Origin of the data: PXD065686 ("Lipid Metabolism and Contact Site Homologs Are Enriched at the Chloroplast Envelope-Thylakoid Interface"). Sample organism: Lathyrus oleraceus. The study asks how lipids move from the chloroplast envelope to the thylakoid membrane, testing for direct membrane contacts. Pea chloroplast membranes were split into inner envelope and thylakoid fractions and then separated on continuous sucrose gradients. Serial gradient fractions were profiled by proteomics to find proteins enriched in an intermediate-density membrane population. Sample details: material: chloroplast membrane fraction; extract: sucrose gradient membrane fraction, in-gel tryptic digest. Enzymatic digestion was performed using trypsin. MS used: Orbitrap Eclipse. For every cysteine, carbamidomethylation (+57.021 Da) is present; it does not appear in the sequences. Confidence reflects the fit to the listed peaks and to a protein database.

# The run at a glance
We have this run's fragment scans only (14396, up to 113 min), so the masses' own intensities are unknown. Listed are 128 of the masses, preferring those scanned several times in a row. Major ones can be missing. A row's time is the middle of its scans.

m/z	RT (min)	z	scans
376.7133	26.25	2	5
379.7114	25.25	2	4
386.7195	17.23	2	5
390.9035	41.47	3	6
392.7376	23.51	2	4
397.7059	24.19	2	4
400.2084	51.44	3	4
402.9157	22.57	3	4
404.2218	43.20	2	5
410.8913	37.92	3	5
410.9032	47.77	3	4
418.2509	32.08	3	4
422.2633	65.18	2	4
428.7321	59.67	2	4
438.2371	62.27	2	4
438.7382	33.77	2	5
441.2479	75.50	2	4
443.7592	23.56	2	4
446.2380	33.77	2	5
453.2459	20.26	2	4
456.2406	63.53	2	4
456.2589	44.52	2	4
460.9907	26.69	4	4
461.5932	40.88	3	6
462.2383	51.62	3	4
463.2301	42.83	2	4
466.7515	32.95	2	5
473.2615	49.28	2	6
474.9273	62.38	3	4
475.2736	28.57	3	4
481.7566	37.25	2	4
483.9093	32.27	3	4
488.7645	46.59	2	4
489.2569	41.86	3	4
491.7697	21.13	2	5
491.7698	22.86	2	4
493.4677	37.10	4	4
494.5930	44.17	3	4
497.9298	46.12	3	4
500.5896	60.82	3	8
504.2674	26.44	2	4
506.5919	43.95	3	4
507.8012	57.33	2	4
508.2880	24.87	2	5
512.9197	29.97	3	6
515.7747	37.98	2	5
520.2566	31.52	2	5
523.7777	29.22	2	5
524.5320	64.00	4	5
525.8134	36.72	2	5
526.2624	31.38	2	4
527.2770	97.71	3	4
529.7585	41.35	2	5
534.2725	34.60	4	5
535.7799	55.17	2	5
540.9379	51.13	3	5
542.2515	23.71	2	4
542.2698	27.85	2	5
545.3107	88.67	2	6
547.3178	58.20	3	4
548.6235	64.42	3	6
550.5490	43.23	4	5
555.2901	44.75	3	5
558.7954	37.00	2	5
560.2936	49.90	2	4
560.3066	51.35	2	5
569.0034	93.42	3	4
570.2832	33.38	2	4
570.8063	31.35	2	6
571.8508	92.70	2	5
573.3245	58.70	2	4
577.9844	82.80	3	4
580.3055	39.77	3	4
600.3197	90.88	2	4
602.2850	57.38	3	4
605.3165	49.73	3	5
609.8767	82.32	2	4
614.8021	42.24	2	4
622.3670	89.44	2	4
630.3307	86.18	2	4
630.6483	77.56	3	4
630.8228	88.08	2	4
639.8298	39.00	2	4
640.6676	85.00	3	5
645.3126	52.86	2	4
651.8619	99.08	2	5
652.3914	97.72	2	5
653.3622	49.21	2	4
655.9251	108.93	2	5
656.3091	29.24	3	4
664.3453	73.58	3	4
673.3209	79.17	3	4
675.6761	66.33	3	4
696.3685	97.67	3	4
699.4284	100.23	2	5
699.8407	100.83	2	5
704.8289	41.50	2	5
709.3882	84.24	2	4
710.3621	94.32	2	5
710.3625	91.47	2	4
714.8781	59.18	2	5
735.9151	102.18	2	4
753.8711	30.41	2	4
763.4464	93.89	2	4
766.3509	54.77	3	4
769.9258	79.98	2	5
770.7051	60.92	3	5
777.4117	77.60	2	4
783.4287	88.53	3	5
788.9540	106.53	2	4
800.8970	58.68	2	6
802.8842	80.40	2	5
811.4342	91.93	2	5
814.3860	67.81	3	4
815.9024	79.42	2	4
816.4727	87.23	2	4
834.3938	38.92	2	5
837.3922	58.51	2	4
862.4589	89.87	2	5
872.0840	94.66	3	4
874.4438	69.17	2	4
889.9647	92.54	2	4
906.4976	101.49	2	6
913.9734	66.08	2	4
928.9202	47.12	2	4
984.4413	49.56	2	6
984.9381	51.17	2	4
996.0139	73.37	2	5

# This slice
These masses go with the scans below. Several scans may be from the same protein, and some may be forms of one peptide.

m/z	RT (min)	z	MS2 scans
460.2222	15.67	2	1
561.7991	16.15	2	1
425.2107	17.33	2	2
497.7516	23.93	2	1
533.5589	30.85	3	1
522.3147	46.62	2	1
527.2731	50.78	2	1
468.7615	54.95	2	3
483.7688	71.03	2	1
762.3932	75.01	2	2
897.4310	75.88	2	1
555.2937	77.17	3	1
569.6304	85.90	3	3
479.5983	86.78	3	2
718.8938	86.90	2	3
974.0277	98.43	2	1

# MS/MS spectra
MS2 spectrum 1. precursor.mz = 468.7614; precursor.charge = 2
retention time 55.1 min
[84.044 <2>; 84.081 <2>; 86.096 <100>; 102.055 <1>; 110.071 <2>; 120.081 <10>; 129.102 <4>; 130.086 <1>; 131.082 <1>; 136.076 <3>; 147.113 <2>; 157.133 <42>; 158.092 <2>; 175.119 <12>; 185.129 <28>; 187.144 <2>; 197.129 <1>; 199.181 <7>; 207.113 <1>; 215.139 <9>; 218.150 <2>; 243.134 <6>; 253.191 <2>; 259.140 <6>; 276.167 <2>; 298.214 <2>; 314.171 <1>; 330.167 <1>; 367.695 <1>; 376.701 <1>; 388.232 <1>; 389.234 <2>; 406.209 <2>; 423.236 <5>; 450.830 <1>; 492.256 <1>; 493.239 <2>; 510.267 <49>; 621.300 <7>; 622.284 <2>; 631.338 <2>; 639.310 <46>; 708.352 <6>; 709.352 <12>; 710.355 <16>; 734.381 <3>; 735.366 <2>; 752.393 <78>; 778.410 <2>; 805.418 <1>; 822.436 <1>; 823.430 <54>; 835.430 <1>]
Proposed peptides:
#1 IALESFTR, 0.99
Identified fragments:
| m/z | ion |
|---|---|
| 86.10 | immonium L/I |
| 752.39 | y(6) |
| 823.43 | y(7) |
| 510.27 | y(4) |
| 639.31 | y(5) |
| 157.13 | a(2) |
| 185.13 | b(2) |
| 175.12 | y(1) |
| 120.08 | immonium F |
| 215.14 | LE-28 internal |
| 621.30 | y(5)-18 |
| 243.13 | LE internal |
| 259.14 | y(2)-17 |
| 423.24 | y(3) |
| 734.38 | y(6)-18 |
| 493.24 | y(4)-17 |
| 276.17 | y(2) |
| 735.37 | y(6)-17 |
| 84.04 | immonium E-18 |
| 406.21 | y(3)-17 |
| 298.21 | b(3) |
| 158.09 | y(1)-17 |
| 622.28 | y(5)-17 |
| 805.42 | y(7)-18 |
| 102.06 | immonium E |
| 330.17 | LES internal |
| 314.17 | ALE internal |
| 492.26 | y(4)-18 |
| 376.70 | y(6)(2+) |
| 367.70 | y(6)-18(2+) |

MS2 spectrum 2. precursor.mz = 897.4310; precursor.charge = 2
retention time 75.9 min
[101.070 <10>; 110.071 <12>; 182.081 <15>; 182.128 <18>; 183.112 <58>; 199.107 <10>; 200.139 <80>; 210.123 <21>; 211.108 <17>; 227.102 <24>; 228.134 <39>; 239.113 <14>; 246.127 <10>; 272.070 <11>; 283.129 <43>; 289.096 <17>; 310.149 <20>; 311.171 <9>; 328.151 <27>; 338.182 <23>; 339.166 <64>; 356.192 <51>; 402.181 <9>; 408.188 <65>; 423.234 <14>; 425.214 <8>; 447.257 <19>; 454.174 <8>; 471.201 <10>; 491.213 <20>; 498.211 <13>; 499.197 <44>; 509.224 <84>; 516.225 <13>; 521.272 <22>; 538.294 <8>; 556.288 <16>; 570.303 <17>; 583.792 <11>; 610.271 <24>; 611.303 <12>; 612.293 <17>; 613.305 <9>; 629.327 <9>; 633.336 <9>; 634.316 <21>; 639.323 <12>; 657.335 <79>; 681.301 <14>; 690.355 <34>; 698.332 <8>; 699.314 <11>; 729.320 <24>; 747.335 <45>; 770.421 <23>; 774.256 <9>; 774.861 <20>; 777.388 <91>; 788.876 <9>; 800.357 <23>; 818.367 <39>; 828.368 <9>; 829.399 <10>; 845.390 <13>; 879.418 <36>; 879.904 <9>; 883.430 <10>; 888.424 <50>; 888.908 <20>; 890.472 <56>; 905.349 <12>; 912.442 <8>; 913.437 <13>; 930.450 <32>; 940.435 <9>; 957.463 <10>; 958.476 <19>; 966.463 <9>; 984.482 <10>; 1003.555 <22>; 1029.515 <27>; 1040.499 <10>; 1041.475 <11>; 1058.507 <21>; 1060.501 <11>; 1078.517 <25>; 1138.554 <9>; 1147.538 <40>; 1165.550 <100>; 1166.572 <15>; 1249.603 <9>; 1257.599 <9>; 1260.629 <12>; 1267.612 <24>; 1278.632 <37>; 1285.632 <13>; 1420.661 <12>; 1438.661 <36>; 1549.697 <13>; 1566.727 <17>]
Proposed peptides:
#1 QVQCISFIAHTPETY, 0.99
Identified fragments:
| m/z | ion |
|---|---|
| 1165.55 | y(10) |
| 509.22 | y(4) |
| 200.14 | a(2) |
| 339.17 | b(3)-17 |
| 356.19 | b(3) |
| 888.42 | parent-18(2+) |
| 747.34 | y(6) |
| 499.20 | b(4)-17 |
| 283.13 | y(2) |
| 1147.54 | y(10)-18 |
| 228.13 | b(2) |
| 818.37 | y(7) |
| 1278.63 | y(11) |
| 1438.66 | y(12) |
| 328.15 | TPE internal |
| 1029.52 | b(9)-18 |
| 1078.52 | y(9) |
| 227.10 | PE internal |
| 1267.61 | b(11)-18 |
| 610.27 | y(5) |
| 729.32 | y(6)-18 |
| 338.18 | b(3)-18 |
| 800.36 | y(7)-18 |
| 634.32 | b(11)-18(2+) |
| 210.12 | b(2)-18 |
| 310.15 | AHT internal |
| 774.86 | y(13)-18(2+) |
| 888.91 | parent-17(2+) |
| 491.21 | y(4)-18 |
| 958.48 | b(8)-18 |
| 289.10 | QC internal |
| 211.11 | b(2)-17 |
| 1566.73 | y(13) |
| 1166.57 | b(10)-18 |
| 182.08 | y(1) |
| 423.23 | IAHT internal |
| 239.11 | HT internal |
| 1549.70 | y(13)-17 |
| 516.23 | b(4) |
| 845.39 | b(7)-18 |
| 1285.63 | b(11) |
| 498.21 | b(4)-18 |
| 913.44 | y(8)-18 |
| 110.07 | immonium H |
| 1260.63 | y(11)-18 |
| 1420.66 | y(12)-18 |
| 1060.50 | y(9)-18 |
| 583.79 | b(10)-18(2+) |
| 699.31 | b(6)-17 |
| 101.07 | a(1) |
| 199.11 | TP internal |
| 402.18 | QCI internal |
| 698.33 | b(6)-18 |

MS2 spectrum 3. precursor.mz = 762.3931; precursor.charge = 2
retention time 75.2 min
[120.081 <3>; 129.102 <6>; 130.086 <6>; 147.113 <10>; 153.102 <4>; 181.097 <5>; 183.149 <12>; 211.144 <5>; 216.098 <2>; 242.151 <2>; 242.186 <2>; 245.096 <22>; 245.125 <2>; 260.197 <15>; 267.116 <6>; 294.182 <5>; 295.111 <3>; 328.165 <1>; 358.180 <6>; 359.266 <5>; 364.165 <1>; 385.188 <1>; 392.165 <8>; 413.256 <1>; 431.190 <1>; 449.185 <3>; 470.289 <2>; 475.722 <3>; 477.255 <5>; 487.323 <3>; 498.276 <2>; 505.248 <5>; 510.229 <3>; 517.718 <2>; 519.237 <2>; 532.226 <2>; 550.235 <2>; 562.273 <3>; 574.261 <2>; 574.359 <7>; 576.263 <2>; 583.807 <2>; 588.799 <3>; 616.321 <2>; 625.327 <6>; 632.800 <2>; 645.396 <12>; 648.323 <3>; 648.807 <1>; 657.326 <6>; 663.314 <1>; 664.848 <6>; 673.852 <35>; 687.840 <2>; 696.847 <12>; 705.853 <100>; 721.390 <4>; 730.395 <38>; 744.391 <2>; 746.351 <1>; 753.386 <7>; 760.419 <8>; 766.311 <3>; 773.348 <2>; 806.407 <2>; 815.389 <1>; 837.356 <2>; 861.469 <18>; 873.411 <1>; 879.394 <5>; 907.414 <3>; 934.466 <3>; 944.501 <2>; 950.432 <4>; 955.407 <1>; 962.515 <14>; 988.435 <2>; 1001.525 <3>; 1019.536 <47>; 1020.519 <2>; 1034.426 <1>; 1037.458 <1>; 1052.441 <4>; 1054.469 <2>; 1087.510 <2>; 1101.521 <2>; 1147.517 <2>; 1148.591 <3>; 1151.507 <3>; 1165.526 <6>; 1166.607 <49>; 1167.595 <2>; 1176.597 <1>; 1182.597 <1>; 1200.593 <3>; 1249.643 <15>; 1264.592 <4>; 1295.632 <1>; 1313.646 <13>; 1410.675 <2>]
Proposed peptides:
#1 LPM[+15.9949]FGTTDASQVLK, 0.99
Identified fragments:
| m/z | ion |
|---|---|
| 705.85 | y(13)(2+) |
| 1166.61 | y(11) |
| 1019.54 | y(10) |
| 730.40 | parent-64(2+) |
| 673.85 | y(13)-64(2+) |
| 245.10 | PM[+15.9949] internal |
| 861.47 | y(8) |
| 260.20 | y(2) |
| 1249.64 | y(12)-64 |
| 962.52 | y(9) |
| 1313.65 | y(12) |
| 645.40 | y(6) |
| 696.85 | y(13)-18(2+) |
| 183.15 | a(2) |
| 147.11 | y(1) |
| 760.42 | y(7) |
| 392.17 | PM[+15.9949]F internal |
| 753.39 | parent-18(2+) |
| 574.36 | y(5) |
| 129.10 | y(1)-18 |
| 267.12 | M[+15.9949]F-28 internal |
| 625.33 | y(12)-64(2+) |
| 358.18 | b(3) |
| 1165.53 | b(11) |
| 657.33 | y(12)(2+) |
| 130.09 | y(1)-17 |
| 879.39 | b(8) |
| 211.14 | b(2) |
| 477.26 | a(4) |
| 359.27 | y(3) |
| 505.25 | b(4) |
| 294.18 | b(3)-64 |
| 950.43 | b(9) |
| 1264.59 | b(12) |
| 1001.53 | y(10)-18 |
| 648.32 | y(12)-18(2+) |
| 295.11 | M[+15.9949]F internal |
| 1148.59 | y(11)-18 |
| 562.27 | b(5) |
| 1200.59 | b(12)-64 |
| 120.08 | immonium F |
| 449.19 | PM[+15.9949]FG internal |
| 487.32 | y(4) |
| 550.24 | PM[+15.9949]FGT internal |
| 1101.52 | b(11)-64 |
| 1147.52 | b(11)-18 |
| 216.10 | SQ internal |
| 242.19 | y(2)-18 |
| 583.81 | y(11)(2+) |
| 944.50 | y(9)-18 |
| 648.81 | y(12)-17(2+) |
| 815.39 | b(8)-64 |
| 663.31 | b(6) |
| 746.35 | b(7)-18 |
| 1037.46 | b(10) |
| 1295.63 | y(12)-18 |

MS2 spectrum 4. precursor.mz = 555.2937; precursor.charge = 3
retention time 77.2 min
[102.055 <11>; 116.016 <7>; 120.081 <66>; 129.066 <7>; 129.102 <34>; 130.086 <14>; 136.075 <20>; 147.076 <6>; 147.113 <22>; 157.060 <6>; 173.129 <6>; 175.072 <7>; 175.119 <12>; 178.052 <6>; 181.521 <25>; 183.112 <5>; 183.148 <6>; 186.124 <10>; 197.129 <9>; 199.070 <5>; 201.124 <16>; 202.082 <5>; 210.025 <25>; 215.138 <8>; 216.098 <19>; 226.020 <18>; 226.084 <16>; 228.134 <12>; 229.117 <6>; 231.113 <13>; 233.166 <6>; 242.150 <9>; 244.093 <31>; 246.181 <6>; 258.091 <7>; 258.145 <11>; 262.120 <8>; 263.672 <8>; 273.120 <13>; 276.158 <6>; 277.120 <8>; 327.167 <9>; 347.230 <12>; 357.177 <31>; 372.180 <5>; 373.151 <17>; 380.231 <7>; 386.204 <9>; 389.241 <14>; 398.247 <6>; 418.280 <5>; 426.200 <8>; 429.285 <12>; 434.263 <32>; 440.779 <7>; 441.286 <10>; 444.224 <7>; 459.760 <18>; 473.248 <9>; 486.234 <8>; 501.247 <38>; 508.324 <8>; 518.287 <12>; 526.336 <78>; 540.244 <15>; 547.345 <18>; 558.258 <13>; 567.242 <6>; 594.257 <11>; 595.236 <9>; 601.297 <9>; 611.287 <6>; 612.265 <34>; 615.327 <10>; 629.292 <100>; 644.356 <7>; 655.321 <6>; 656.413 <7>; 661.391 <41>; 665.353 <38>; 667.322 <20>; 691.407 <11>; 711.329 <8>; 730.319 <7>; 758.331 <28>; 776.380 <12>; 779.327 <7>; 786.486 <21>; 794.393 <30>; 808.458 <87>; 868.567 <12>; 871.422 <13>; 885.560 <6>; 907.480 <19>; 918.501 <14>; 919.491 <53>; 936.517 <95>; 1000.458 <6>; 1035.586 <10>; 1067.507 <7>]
Proposed peptides:
#1 NEISNAVQFNLSTVK, 0.99
Identified fragments:
| m/z | ion |
|---|---|
| 629.29 | b(6) |
| 936.52 | y(8) |
| 808.46 | y(7) |
| 120.08 | immonium F |
| 919.49 | y(8)-17 |
| 661.39 | y(6) |
| 612.27 | b(6)-17 |
| 129.10 | y(1)-18 |
| 434.26 | y(4) |
| 244.09 | b(2) |
| 357.18 | b(3) |
| 147.11 | y(1) |
| 216.10 | a(2) |
| 459.76 | y(8)-18(2+) |
| 547.35 | y(5) |
| 201.12 | IS internal |
| 226.08 | b(2)-18 |
| 540.24 | b(5)-18 |
| 130.09 | y(1)-17 |
| 918.50 | y(8)-18 |
| 273.12 | SNA internal |
| 558.26 | b(5) |
| 228.13 | VQ internal |
| 347.23 | y(3) |
| 102.06 | immonium E |
| 1035.59 | y(9) |
| 601.30 | a(6) |
| 386.20 | ISNA internal |
| 262.12 | FN internal |
| 711.33 | b(7)-17 |
| 426.20 | b(4)-18 |
| 644.36 | y(6)-17 |
| 173.13 | IS-28 internal |
| 611.29 | b(6)-18 |
| 246.18 | y(2) |
| 183.11 | IS-18 internal |
| 202.08 | SN internal |

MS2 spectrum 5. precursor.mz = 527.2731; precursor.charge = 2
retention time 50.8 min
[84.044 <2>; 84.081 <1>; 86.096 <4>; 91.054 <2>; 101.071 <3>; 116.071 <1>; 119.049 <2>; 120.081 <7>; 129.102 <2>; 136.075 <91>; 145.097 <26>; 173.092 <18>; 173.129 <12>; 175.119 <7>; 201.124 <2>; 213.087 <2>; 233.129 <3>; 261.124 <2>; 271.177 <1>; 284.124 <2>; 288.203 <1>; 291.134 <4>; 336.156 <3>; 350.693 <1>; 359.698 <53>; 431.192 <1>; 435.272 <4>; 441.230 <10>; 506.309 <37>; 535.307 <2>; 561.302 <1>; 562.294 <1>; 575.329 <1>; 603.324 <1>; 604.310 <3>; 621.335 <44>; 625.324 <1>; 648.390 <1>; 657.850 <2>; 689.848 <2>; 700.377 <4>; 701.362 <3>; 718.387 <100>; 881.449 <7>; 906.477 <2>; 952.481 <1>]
Proposed peptides:
#1 TAYPN[+0.9840]AFIR, 0.99
Identified fragments:
| m/z | ion |
|---|---|
| 718.39 | y(6) |
| 136.08 | immonium Y |
| 359.70 | y(6)(2+) |
| 621.34 | y(5) |
| 506.31 | y(4) |
| 145.10 | a(2) |
| 173.09 | b(2) |
| 441.23 | y(7)(2+) |
| 175.12 | y(1) |
| 881.45 | y(7) |
| 120.08 | immonium F |
| 86.10 | immonium L/I |
| 435.27 | y(3) |
| 701.36 | y(6)-17 |
| 336.16 | b(3) |
| 233.13 | YP-28 internal |
| 604.31 | y(5)-17 |
| 213.09 | PN[+0.9840] internal |
| 284.12 | PN[+0.9840]A internal |
| 261.12 | YP internal |
| 431.19 | PN[+0.9840]AF internal |
| 271.18 | y(2)-17 |
| 288.20 | y(2) |
| 952.48 | y(8) |

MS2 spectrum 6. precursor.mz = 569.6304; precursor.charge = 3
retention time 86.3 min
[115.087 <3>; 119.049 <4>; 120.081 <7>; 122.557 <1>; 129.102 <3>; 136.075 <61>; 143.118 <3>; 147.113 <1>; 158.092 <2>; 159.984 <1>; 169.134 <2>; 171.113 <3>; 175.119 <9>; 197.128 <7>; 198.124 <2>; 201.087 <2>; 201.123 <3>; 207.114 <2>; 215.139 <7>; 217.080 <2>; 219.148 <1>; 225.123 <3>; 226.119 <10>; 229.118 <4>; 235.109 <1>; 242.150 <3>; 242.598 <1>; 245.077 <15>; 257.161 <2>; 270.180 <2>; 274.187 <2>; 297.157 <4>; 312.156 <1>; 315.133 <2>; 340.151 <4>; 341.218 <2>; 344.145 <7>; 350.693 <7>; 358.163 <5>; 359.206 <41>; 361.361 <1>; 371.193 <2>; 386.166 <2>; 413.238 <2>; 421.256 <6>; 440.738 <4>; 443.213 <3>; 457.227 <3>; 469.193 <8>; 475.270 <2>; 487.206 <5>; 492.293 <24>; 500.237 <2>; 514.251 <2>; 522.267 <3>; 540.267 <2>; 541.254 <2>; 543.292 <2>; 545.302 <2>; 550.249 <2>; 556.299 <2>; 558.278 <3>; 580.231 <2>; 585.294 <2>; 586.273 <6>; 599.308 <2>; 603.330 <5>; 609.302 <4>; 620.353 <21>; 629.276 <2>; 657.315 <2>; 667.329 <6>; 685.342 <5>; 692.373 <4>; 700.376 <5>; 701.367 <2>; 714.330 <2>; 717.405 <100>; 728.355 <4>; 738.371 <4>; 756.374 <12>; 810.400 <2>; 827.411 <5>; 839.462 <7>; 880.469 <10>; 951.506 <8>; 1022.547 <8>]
Proposed peptides:
#1 ELDEVVAAYPQAFVR, 0.99
Identified fragments:
| m/z | ion |
|---|---|
| 717.41 | y(6) |
| 136.08 | immonium Y |
| 359.21 | y(6)(2+) |
| 492.29 | y(4) |
| 620.35 | y(5) |
| 245.08 | DE internal |
| 756.37 | b(7) |
| 226.12 | PQ internal |
| 880.47 | y(7) |
| 175.12 | y(1) |
| 951.51 | y(8) |
| 469.19 | b(4)-18 |
| 1022.55 | y(9) |
| 344.15 | DEV internal |
| 215.14 | a(2) |
| 120.08 | immonium F |
| 350.69 | y(6)-17(2+) |
| 667.33 | b(6)-18 |
| 421.26 | y(3) |
| 586.27 | b(5) |
| 603.33 | y(5)-17 |
| 700.38 | y(6)-17 |
| 685.34 | b(6) |
| 358.16 | b(3) |
| 487.21 | b(4) |
| 827.41 | b(8) |
| 297.16 | PQA internal |
| 440.74 | y(7)(2+) |
| 738.37 | b(7)-18 |
| 340.15 | b(3)-18 |
| 229.12 | LD internal |
| 143.12 | VA-28 internal |
| 558.28 | a(5) |
| 171.11 | VA internal |
| 242.15 | VAA internal |
| 201.12 | LD-28 internal |
| 443.21 | DEVV internal |
| 457.23 | LDEV internal |
| 225.12 | b(2)-18 |
| 217.08 | DE-28 internal |
| 198.12 | PQ-28 internal |
| 270.18 | VVA internal |
| 207.11 | AY-28 internal |
| 257.16 | y(2)-17 |
| 543.29 | PQAFV internal |
| 341.22 | VVAA internal |
| 475.27 | y(4)-17 |
| 274.19 | y(2) |
| 158.09 | y(1)-17 |
| 235.11 | AY internal |

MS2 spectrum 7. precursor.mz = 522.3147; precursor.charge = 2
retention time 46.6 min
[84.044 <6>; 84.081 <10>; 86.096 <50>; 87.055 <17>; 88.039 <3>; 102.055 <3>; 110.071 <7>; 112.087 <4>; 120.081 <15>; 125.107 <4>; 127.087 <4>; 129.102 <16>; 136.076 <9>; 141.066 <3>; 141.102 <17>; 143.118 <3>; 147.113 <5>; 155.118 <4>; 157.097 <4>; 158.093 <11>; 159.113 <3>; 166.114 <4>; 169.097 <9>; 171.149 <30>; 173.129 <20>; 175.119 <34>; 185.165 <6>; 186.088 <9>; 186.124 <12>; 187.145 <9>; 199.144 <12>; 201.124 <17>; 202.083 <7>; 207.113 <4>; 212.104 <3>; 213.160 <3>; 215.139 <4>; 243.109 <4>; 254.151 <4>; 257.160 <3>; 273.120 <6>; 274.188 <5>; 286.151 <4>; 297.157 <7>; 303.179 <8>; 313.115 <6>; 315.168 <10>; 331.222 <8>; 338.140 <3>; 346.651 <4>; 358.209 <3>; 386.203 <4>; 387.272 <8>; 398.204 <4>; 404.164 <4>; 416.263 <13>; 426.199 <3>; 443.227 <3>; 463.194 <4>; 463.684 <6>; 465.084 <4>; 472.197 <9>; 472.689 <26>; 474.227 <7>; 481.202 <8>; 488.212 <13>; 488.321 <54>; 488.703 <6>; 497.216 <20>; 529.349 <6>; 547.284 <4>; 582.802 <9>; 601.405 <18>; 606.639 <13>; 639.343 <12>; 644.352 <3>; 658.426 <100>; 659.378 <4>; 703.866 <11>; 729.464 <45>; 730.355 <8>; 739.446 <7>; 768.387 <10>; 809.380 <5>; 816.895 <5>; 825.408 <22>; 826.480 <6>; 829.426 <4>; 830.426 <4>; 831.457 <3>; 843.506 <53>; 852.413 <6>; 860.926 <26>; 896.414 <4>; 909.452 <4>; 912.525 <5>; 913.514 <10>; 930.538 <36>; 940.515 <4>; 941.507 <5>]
Proposed peptides:
#1 LSNAGITIVR, 0.99
Identified fragments:
| m/z | ion |
|---|---|
| 658.43 | y(6) |
| 488.32 | y(4) |
| 843.51 | y(8) |
| 86.10 | immonium L/I |
| 729.46 | y(7) |
| 930.54 | y(9) |
| 175.12 | y(1) |
| 173.13 | a(2) |
| 601.41 | y(5) |
| 201.12 | b(2) |
| 87.06 | immonium N |
| 639.34 | b(7)-18 |
| 158.09 | y(1)-17 |
| 315.17 | b(3) |
| 913.51 | y(9)-17 |
| 187.15 | IT-28 internal |
| 186.09 | NA internal |
| 387.27 | y(3) |
| 202.08 | SN internal |
| 297.16 | b(3)-18 |
| 826.48 | y(8)-17 |
| 185.17 | IV-28 internal |
| 273.12 | SNA internal |
| 274.19 | y(2) |
| 912.53 | y(9)-18 |
| 386.20 | b(4) |
| 215.14 | IT internal |
| 112.09 | immonium R-17 |
| 243.11 | NAG internal |
| 213.16 | IV internal |
| 426.20 | b(5)-17 |
| 358.21 | a(4) |
| 443.23 | b(5) |
| 257.16 | y(2)-17 |

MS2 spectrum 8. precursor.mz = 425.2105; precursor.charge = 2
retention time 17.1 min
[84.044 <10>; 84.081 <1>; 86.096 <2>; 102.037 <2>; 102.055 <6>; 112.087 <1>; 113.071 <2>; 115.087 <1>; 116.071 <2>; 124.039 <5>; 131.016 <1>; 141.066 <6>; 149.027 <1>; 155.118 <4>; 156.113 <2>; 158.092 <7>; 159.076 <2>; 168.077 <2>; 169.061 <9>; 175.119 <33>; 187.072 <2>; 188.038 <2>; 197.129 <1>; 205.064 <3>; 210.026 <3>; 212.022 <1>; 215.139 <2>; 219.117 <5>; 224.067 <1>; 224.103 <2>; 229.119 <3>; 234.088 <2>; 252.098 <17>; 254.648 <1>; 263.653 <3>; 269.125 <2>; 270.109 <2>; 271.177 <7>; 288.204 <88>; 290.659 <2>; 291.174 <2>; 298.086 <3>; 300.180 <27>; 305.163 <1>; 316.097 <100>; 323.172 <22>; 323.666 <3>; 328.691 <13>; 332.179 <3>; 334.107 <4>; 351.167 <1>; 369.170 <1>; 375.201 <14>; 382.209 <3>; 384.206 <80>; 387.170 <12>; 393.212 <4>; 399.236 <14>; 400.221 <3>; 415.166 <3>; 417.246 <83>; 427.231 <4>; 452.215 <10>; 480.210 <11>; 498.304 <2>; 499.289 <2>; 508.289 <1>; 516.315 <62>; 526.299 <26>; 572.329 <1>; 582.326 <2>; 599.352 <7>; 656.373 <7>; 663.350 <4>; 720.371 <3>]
Proposed peptides:
#1 EGM[+15.9949]VELR, 0.99
Identified fragments:
| m/z | ion |
|---|---|
| 316.10 | b(3)-18 |
| 288.20 | y(2) |
| 417.25 | y(3) |
| 516.32 | y(4) |
| 175.12 | y(1) |
| 300.18 | y(5)-64(2+) |
| 323.17 | y(5)-18(2+) |
| 399.24 | y(3)-18 |
| 84.04 | immonium E-18 |
| 169.06 | b(2)-18 |
| 599.35 | y(5)-64 |
| 656.37 | y(6)-64 |
| 271.18 | y(2)-17 |
| 158.09 | y(1)-17 |
| 102.06 | a(1) |
| 393.21 | parent-64(2+) |
| 334.11 | b(3) |
| 663.35 | y(5) |
| 415.17 | b(4)-18 |
| 229.12 | VE internal |
| 720.37 | y(6) |
| 332.18 | y(5)(2+) |
| 205.06 | GM[+15.9949] internal |
| 400.22 | y(3)-17 |
| 323.67 | y(5)-17(2+) |
| 187.07 | b(2) |
| 498.30 | y(4)-18 |
| 270.11 | b(3)-64 |
| 86.10 | immonium L/I |
| 159.08 | a(2) |
| 499.29 | y(4)-17 |
| 112.09 | immonium R-17 |

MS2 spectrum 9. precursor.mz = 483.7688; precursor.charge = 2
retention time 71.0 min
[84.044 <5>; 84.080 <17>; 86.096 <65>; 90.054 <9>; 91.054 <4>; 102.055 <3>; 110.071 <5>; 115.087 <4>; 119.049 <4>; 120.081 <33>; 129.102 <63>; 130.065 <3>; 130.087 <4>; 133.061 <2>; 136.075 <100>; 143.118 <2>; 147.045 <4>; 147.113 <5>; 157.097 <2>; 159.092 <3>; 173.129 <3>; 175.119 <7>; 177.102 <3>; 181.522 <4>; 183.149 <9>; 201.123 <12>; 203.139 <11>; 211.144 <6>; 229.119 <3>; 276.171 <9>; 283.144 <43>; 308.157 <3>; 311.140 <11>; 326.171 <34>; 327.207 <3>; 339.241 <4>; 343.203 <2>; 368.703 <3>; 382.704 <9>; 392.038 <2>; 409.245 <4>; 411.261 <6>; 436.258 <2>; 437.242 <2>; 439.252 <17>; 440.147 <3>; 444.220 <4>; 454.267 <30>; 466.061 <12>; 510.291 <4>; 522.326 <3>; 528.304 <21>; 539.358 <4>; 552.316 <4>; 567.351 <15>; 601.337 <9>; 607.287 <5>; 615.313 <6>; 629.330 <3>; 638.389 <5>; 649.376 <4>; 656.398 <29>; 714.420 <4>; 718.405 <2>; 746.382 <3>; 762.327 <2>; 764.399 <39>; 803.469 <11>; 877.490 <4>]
Proposed peptides:
#1 YFKPLDLA, 0.99
Identified fragments:
| m/z | ion |
|---|---|
| 136.08 | immonium Y |
| 86.10 | immonium L/I |
| 283.14 | a(2) |
| 764.40 | b(6) |
| 326.17 | PLD internal |
| 120.08 | immonium F |
| 454.27 | KPLD internal |
| 656.40 | y(6) |
| 528.30 | y(5) |
| 84.08 | immonium K-17 |
| 439.25 | b(7)(2+) |
| 201.12 | LD-28 internal |
| 203.14 | y(2) |
| 803.47 | y(7) |
| 311.14 | b(2) |
| 382.70 | b(6)(2+) |
| 276.17 | FK internal |
| 90.05 | y(1) |
| 183.15 | PL-28 internal |
| 211.14 | PL internal |
| 638.39 | y(6)-18 |
| 339.24 | KPL internal |
| 649.38 | b(5) |
| 877.49 | b(7) |
| 510.29 | y(5)-18 |
| 746.38 | b(6)-18 |
| 229.12 | LD internal |

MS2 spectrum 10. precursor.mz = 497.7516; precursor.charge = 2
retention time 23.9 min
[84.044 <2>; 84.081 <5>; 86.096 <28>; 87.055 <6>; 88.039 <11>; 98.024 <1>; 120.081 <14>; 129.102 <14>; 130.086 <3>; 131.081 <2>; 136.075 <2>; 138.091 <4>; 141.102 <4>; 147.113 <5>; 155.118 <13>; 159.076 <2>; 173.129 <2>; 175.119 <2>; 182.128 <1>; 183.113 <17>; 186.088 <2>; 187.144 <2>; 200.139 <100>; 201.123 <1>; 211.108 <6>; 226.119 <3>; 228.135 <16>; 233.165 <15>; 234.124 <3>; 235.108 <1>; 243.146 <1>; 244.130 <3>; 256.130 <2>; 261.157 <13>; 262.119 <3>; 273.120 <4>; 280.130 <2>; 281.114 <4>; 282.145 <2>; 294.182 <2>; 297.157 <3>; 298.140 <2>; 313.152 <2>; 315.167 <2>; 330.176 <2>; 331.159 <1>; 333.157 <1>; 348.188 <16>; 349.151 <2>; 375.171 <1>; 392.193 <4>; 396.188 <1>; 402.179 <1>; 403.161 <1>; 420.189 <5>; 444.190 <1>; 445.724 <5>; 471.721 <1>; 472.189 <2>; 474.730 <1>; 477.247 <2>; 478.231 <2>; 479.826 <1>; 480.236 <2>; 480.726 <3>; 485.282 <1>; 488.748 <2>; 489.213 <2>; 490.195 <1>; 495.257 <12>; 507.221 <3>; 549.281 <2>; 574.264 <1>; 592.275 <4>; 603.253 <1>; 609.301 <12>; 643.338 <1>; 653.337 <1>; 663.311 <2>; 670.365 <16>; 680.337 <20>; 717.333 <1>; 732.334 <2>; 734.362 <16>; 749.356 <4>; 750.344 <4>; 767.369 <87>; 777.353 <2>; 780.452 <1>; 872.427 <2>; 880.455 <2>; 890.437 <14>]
Proposed peptides:
#1 NLSANFSNK, 0.99
Identified fragments:
| m/z | ion |
|---|---|
| 200.14 | a(2) |
| 767.37 | y(7) |
| 86.10 | immonium L/I |
| 680.34 | y(6) |
| 183.11 | LS-18 internal |
| 228.14 | b(2) |
| 348.19 | y(3) |
| 129.10 | y(1)-18 |
| 120.08 | immonium F |
| 261.16 | y(2) |
| 609.30 | y(5) |
| 495.26 | y(4) |
| 211.11 | b(2)-17 |
| 87.06 | a(1) |
| 84.08 | immonium K-17 |
| 147.11 | y(1) |
| 420.19 | SANF internal |
| 273.12 | SAN internal |
| 749.36 | y(7)-18 |
| 750.34 | y(7)-17 |
| 592.28 | y(5)-17 |
| 297.16 | b(3)-18 |
| 130.09 | y(1)-17 |
| 262.12 | NF internal |
| 244.13 | y(2)-17 |
| 234.12 | NF-28 internal |
| 315.17 | b(3) |
| 880.46 | y(8) |
| 488.75 | parent-18(2+) |
| 349.15 | NFS internal |
| 186.09 | AN internal |
| 173.13 | LS-28 internal |
| 298.14 | b(3)-17 |
| 330.18 | y(3)-18 |
| 131.08 | SA-28 internal |
| 159.08 | SA internal |
| 663.31 | y(6)-17 |
| 478.23 | y(4)-17 |
| 477.25 | y(4)-18 |
| 333.16 | ANF internal |
| 243.15 | y(2)-18 |
| 331.16 | y(3)-17 |
| 201.12 | LS internal |
| 235.11 | FS internal |

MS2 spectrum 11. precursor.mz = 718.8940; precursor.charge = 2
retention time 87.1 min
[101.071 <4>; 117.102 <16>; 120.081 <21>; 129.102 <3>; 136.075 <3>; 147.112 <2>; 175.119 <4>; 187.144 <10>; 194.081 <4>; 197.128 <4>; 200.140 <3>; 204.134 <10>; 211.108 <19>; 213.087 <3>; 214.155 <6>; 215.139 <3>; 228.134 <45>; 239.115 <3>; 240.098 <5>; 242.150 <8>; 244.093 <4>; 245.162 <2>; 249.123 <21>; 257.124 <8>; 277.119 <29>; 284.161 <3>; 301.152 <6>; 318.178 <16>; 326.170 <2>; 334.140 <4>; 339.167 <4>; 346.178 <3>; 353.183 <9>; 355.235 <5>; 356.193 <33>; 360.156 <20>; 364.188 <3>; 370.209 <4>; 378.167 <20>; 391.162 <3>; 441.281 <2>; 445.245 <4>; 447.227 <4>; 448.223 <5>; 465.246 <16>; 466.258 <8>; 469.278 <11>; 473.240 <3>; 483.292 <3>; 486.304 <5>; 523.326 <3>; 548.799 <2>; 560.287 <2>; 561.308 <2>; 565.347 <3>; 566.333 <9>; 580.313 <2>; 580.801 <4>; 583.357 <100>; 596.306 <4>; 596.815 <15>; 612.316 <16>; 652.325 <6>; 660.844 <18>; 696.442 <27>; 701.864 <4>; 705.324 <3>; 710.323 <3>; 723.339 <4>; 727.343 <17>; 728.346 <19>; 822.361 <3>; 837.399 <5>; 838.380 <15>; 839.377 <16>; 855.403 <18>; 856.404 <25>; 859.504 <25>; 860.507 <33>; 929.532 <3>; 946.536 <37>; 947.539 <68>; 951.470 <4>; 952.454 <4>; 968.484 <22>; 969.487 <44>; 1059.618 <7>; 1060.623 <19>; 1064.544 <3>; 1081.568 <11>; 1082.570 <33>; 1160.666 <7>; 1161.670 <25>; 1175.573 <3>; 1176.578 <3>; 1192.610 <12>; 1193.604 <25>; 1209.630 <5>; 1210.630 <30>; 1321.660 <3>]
Proposed peptides:
#1 FETLSYLPPLTR, 0.99
Identified fragments:
| m/z | ion |
|---|---|
| 583.36 | y(5) |
| 946.54 | y(8) |
| 277.12 | b(2) |
| 696.44 | y(6) |
| 859.50 | y(7) |
| 120.08 | immonium F |
| 249.12 | a(2) |
| 360.16 | b(3)-18 |
| 378.17 | b(3) |
| 469.28 | y(4)-17 |
| 566.33 | y(5)-17 |
| 1059.62 | y(9) |
| 1160.67 | y(10) |
| 486.30 | y(4) |
| 175.12 | y(1) |
| 723.34 | b(6)-18 |
| 565.35 | y(5)-18 |
| 473.24 | b(4)-18 |
| 346.18 | LSY-18 internal |
| 136.08 | immonium Y |
| 364.19 | LSY internal |
Looks chimeric with: VQQLLQDFFNGK (2+, m/z 718.88): y(1) 147.11, y(2) 204.13, b(2) 228.13, y(3) 318.18, b(3) 356.19, y(4) 465.25, y(5) 612.32, y(6) 727.34, y(7) 855.40, y(8) 968.48, y(9) 1081.57, y(10) 1209.63

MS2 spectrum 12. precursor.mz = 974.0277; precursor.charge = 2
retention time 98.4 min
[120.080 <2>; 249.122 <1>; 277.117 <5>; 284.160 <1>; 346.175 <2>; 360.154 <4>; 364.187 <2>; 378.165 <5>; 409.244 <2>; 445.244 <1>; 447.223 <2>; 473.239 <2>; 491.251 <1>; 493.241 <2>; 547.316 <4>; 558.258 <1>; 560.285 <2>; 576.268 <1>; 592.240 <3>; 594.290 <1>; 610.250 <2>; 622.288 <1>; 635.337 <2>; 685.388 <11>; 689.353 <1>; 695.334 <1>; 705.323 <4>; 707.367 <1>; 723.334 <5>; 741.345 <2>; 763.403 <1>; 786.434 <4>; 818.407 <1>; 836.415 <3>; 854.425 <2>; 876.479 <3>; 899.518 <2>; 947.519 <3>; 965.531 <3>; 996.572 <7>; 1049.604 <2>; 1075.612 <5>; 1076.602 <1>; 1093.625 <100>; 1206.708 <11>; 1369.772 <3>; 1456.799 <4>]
Proposed peptides:
#1 FETLSYLPPLTPEQLAK, 0.99
Identified fragments:
| m/z | ion |
|---|---|
| 1093.63 | y(10) |
| 1206.71 | y(11) |
| 685.39 | y(6) |
| 996.57 | y(9) |
| 378.17 | b(3) |
| 1075.61 | y(10)-18 |
| 723.33 | b(6)-18 |
| 277.12 | b(2) |
| 360.15 | b(3)-18 |
| 547.32 | y(10)(2+) |
| 1456.80 | y(13) |
| 786.43 | y(7) |
| 1369.77 | y(12) |
| 836.42 | b(7)-18 |
| 473.24 | b(4)-18 |
| 409.24 | PPLT internal |
| 741.35 | b(6) |
| 364.19 | LSY internal |
| 346.18 | LSY-18 internal |
| 899.52 | y(8) |
| 635.34 | PPLTPE internal |
| 854.43 | b(7) |
| 120.08 | immonium F |
| 249.12 | a(2) |
| 491.25 | b(4) |
| 1076.60 | y(10)-17 |

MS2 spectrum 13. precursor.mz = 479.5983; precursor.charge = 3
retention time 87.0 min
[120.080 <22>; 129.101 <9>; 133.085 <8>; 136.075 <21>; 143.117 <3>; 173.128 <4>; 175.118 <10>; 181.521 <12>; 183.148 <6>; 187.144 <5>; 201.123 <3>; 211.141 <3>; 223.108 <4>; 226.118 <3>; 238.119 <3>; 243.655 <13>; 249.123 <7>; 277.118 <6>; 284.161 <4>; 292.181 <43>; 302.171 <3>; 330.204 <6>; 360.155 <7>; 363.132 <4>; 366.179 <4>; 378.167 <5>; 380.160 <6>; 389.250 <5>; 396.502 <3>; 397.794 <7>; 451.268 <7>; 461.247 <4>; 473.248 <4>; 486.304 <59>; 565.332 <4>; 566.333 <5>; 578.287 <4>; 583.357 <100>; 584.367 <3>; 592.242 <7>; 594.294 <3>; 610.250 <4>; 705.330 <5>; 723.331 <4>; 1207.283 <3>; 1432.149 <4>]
The same neutral mass as scan 11, at another charge and at about the same time. Shared peaks include scan 11's b(2), b(3), y(1), y(4) and y(5).
Proposed peptides:
#1 FETLSYLPPLTR, 0.99
Identified fragments:
| m/z | ion |
|---|---|
| 583.36 | y(5) |
| 486.30 | y(4) |
| 292.18 | y(5)(2+) |
| 120.08 | immonium F |
| 136.08 | immonium Y |
| 243.66 | y(4)(2+) |
| 175.12 | y(1) |
| 360.16 | b(3)-18 |
| 249.12 | a(2) |
| 277.12 | b(2) |
| 378.17 | b(3) |
| 566.33 | y(5)-17 |
| 389.25 | y(3) |
| 284.16 | TLS-18 internal |
| 173.13 | LS-28 internal |
| 578.29 | b(5) |
| 723.33 | b(6)-18 |
| 201.12 | LS internal |
| 302.17 | TLS internal |

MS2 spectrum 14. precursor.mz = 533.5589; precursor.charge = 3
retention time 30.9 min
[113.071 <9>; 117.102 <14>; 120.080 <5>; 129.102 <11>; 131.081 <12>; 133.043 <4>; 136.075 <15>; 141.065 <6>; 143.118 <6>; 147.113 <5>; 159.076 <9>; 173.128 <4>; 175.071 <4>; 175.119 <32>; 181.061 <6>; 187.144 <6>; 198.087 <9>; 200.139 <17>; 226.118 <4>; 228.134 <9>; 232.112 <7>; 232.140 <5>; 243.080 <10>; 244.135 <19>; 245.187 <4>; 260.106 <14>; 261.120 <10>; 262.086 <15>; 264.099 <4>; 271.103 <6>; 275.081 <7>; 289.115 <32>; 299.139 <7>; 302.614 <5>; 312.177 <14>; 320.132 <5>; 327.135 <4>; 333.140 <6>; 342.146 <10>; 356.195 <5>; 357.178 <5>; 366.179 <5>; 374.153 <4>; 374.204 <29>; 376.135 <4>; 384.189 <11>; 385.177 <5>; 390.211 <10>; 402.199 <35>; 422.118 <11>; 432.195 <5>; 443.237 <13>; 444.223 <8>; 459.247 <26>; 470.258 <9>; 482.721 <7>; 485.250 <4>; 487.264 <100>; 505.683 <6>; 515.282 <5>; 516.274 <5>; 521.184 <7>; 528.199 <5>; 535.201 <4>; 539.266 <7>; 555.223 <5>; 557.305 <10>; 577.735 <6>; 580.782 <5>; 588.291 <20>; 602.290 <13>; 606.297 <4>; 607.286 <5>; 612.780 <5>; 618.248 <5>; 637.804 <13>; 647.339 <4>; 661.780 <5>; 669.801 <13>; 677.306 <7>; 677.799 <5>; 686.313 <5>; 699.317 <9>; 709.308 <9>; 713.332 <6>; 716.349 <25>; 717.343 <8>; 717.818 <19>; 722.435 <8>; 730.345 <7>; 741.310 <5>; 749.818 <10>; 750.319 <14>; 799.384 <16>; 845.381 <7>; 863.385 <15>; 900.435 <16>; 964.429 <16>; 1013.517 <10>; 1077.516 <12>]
Proposed peptides: not identified
Part of the spectrum fits: VCNM[+15.9949]LTM[+15.9949]QEFHR (3+, m/z 533.24): y(1) 175.12, b(2) 260.11, y(2) 312.18, y(3) 459.25, b(4) 521.18, y(4) 588.29, y(5) 716.35, y(6) 863.39, y(7) 964.43, y(8) 1077.52

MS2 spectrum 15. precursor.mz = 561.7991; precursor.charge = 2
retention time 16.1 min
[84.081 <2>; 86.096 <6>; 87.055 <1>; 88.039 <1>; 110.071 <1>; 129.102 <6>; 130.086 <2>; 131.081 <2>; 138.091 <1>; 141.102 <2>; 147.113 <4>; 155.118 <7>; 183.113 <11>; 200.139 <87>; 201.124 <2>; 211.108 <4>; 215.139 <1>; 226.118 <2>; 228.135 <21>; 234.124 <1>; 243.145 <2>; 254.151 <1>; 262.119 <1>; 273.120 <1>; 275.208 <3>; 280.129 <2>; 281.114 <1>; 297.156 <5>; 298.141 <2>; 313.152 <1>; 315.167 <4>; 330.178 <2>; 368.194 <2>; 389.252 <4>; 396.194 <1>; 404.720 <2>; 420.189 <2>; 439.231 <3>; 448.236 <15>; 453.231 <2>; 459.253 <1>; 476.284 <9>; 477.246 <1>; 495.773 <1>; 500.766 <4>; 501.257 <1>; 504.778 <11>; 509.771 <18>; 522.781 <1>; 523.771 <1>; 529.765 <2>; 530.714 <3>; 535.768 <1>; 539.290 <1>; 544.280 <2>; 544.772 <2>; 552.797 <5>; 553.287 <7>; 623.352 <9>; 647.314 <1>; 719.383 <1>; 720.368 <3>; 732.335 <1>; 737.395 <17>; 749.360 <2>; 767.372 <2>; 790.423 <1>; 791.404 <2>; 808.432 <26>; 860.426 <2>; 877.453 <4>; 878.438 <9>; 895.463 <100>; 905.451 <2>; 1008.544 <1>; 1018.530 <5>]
Relative to scan 10, the neutral mass is about 128.09 Da heavier. Recurring here: scan 10's b(2), b(3) and y(1). Shifted by that mass: that scan's y(2) to 389.25 (y(3) here), y(3) to 476.28 (y(4) here), y(4) to 623.35 (y(5) here), y(5) to 737.40 (y(6) here), y(6) to 808.43 (y(7) here).
Proposed peptides:
#1 NLSANFSNKK, 0.99
Identified fragments:
| m/z | ion |
|---|---|
| 895.46 | y(8) |
| 200.14 | a(2) |
| 808.43 | y(7) |
| 228.14 | b(2) |
| 737.40 | y(6) |
| 448.24 | y(8)(2+) |
| 504.78 | y(9)(2+) |
| 183.11 | LS-18 internal |
| 623.35 | y(5) |
| 878.44 | y(8)-17 |
| 476.28 | y(4) |
| 553.29 | parent-17(2+) |
| 129.10 | y(1)-18 |
| 86.10 | immonium L/I |
| 552.80 | parent-18(2+) |
| 297.16 | b(3)-18 |
| 315.17 | b(3) |
| 389.25 | y(3) |
| 211.11 | b(2)-17 |
| 877.45 | y(8)-18 |
| 147.11 | y(1) |
| 720.37 | y(6)-17 |
| 275.21 | y(2) |
| 439.23 | y(8)-18(2+) |
| 368.19 | b(4)-18 |
| 791.40 | y(7)-17 |
| 420.19 | SANF internal |
| 243.15 | NK internal |
| 404.72 | y(7)(2+) |
| 330.18 | SNK internal |
| 130.09 | y(1)-17 |
| 84.08 | immonium K-17 |
| 298.14 | b(3)-17 |
| 201.12 | LS internal |
| 87.06 | a(1) |
| 273.12 | SAN internal |
| 1008.54 | y(9) |
| 477.25 | FSNK internal |
| 495.77 | y(9)-18(2+) |
| 647.31 | b(6) |
| 719.38 | y(6)-18 |
| 790.42 | y(7)-18 |
| 459.25 | y(4)-17 |
| 262.12 | NF internal |
| 234.12 | NF-28 internal |

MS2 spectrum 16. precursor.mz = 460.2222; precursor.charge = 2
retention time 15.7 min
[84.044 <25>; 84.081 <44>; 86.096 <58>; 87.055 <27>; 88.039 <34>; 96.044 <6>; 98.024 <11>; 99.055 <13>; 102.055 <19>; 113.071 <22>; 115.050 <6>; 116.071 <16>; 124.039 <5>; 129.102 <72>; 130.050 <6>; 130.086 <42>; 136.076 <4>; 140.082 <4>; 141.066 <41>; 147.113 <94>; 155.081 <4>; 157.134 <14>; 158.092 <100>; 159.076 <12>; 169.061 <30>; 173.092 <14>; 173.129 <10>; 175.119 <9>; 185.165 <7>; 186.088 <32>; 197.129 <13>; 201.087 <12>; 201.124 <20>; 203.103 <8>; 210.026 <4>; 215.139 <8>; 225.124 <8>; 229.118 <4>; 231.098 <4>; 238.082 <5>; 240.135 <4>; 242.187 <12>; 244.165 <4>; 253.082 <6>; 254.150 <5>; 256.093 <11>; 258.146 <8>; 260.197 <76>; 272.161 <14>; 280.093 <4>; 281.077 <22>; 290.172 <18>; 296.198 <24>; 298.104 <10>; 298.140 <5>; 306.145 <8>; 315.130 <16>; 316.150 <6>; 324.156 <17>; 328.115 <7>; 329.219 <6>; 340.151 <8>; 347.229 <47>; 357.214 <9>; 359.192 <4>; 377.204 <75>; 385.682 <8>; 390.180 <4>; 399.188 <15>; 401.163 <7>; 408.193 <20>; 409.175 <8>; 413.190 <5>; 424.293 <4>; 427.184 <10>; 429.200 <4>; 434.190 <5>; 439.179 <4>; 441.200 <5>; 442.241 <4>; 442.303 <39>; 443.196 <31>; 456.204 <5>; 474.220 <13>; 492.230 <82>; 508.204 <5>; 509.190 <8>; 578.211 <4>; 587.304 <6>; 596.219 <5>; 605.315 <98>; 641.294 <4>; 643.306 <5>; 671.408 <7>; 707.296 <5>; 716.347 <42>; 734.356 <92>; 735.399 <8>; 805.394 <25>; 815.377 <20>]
Proposed peptides:
#1 NATDEELK, 0.35
Identified fragments:
| m/z | ion |
|---|---|
| 158.09 | a(2) |
| 147.11 | y(1) |
| 734.36 | y(6) |
| 260.20 | y(2) |
| 129.10 | y(1)-18 |
| 86.10 | immonium L/I |
| 84.08 | immonium K-17 |
| 130.09 | y(1)-17 |
| 716.35 | y(6)-18 |
| 88.04 | immonium D |
| 186.09 | b(2) |
| 169.06 | b(2)-17 |
| 87.06 | a(1) |
| 805.39 | y(7) |
| 84.04 | immonium E-18 |
| 102.06 | immonium E |
| 242.19 | y(2)-18 |

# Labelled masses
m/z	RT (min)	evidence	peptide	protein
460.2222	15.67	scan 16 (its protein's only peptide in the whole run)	NATDEELK (only a guess)	J domain-containing protein (A0A9D5BQF5), if the peptide is right (rests on one peptide)
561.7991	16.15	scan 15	NLSANFSNKK	AT1G65230-like protein (A0A9D4XWK2)
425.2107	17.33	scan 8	EGM[+15.9949]VELR	Protein TRIGALACTOSYLDIACYLGLYCEROL 4, chloroplastic (A0A9D5AVA2)
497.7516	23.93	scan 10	NLSANFSNK	AT1G65230-like protein (A0A9D4XWK2)
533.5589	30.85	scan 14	not assigned	-
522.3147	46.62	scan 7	LSNAGITIVR	DNA-binding protein SMUBP-2 (A0A9D4W8C7)
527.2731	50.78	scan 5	TAYPN[+0.9840]AFIR	a variant or close relative of RBCS.3A
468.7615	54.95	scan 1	IALESFTR	Protein TRIGALACTOSYLDIACYLGLYCEROL 4, chloroplastic (A0A9D5AVA2)
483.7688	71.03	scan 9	YFKPLDLA	Chlororespiratory reduction 42 (A0A9D5AIH4)
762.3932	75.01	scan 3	LPM[+15.9949]FGTTDASQVLK	RBCS.3A (or a close relative)
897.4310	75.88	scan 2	QVQCISFIAHTPETY	a variant or close relative of RBCS.3A
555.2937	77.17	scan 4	NEISNAVQFNLSTVK	Protein TRIGALACTOSYLDIACYLGLYCEROL 4, chloroplastic (A0A9D5AVA2)
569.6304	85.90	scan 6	ELDEVVAAYPQAFVR	RBCS.3A (or a close relative)
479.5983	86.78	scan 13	FETLSYLPPLTR	RBCS.3A (or a close relative)
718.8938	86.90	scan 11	FETLSYLPPLTR	RBCS.3A (or a close relative)
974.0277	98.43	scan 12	FETLSYLPPLTPEQLAK	a variant or close relative of RBCS.3A

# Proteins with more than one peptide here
- Scans 1, 4 and 8: 3 peptides of Protein TRIGALACTOSYLDIACYLGLYCEROL 4, chloroplastic (KIW84_046252, A0A9D5AVA2). These scans cover residues 110-124, 415-422 and 457-463 of its 467 residues.
- Scans 2, 3, 5, 6, 11, 12 and 13: 6 peptides of Ribulose bisphosphate carboxylase small subunit, chloroplastic 3 (RBCS.3A, P07689) or of its close relatives.
- Scans 10 and 15: 2 peptides of AT1G65230-like protein (KIW84_033412, A0A9D4XWK2). These scans cover residues 279-288 of its 336 residues.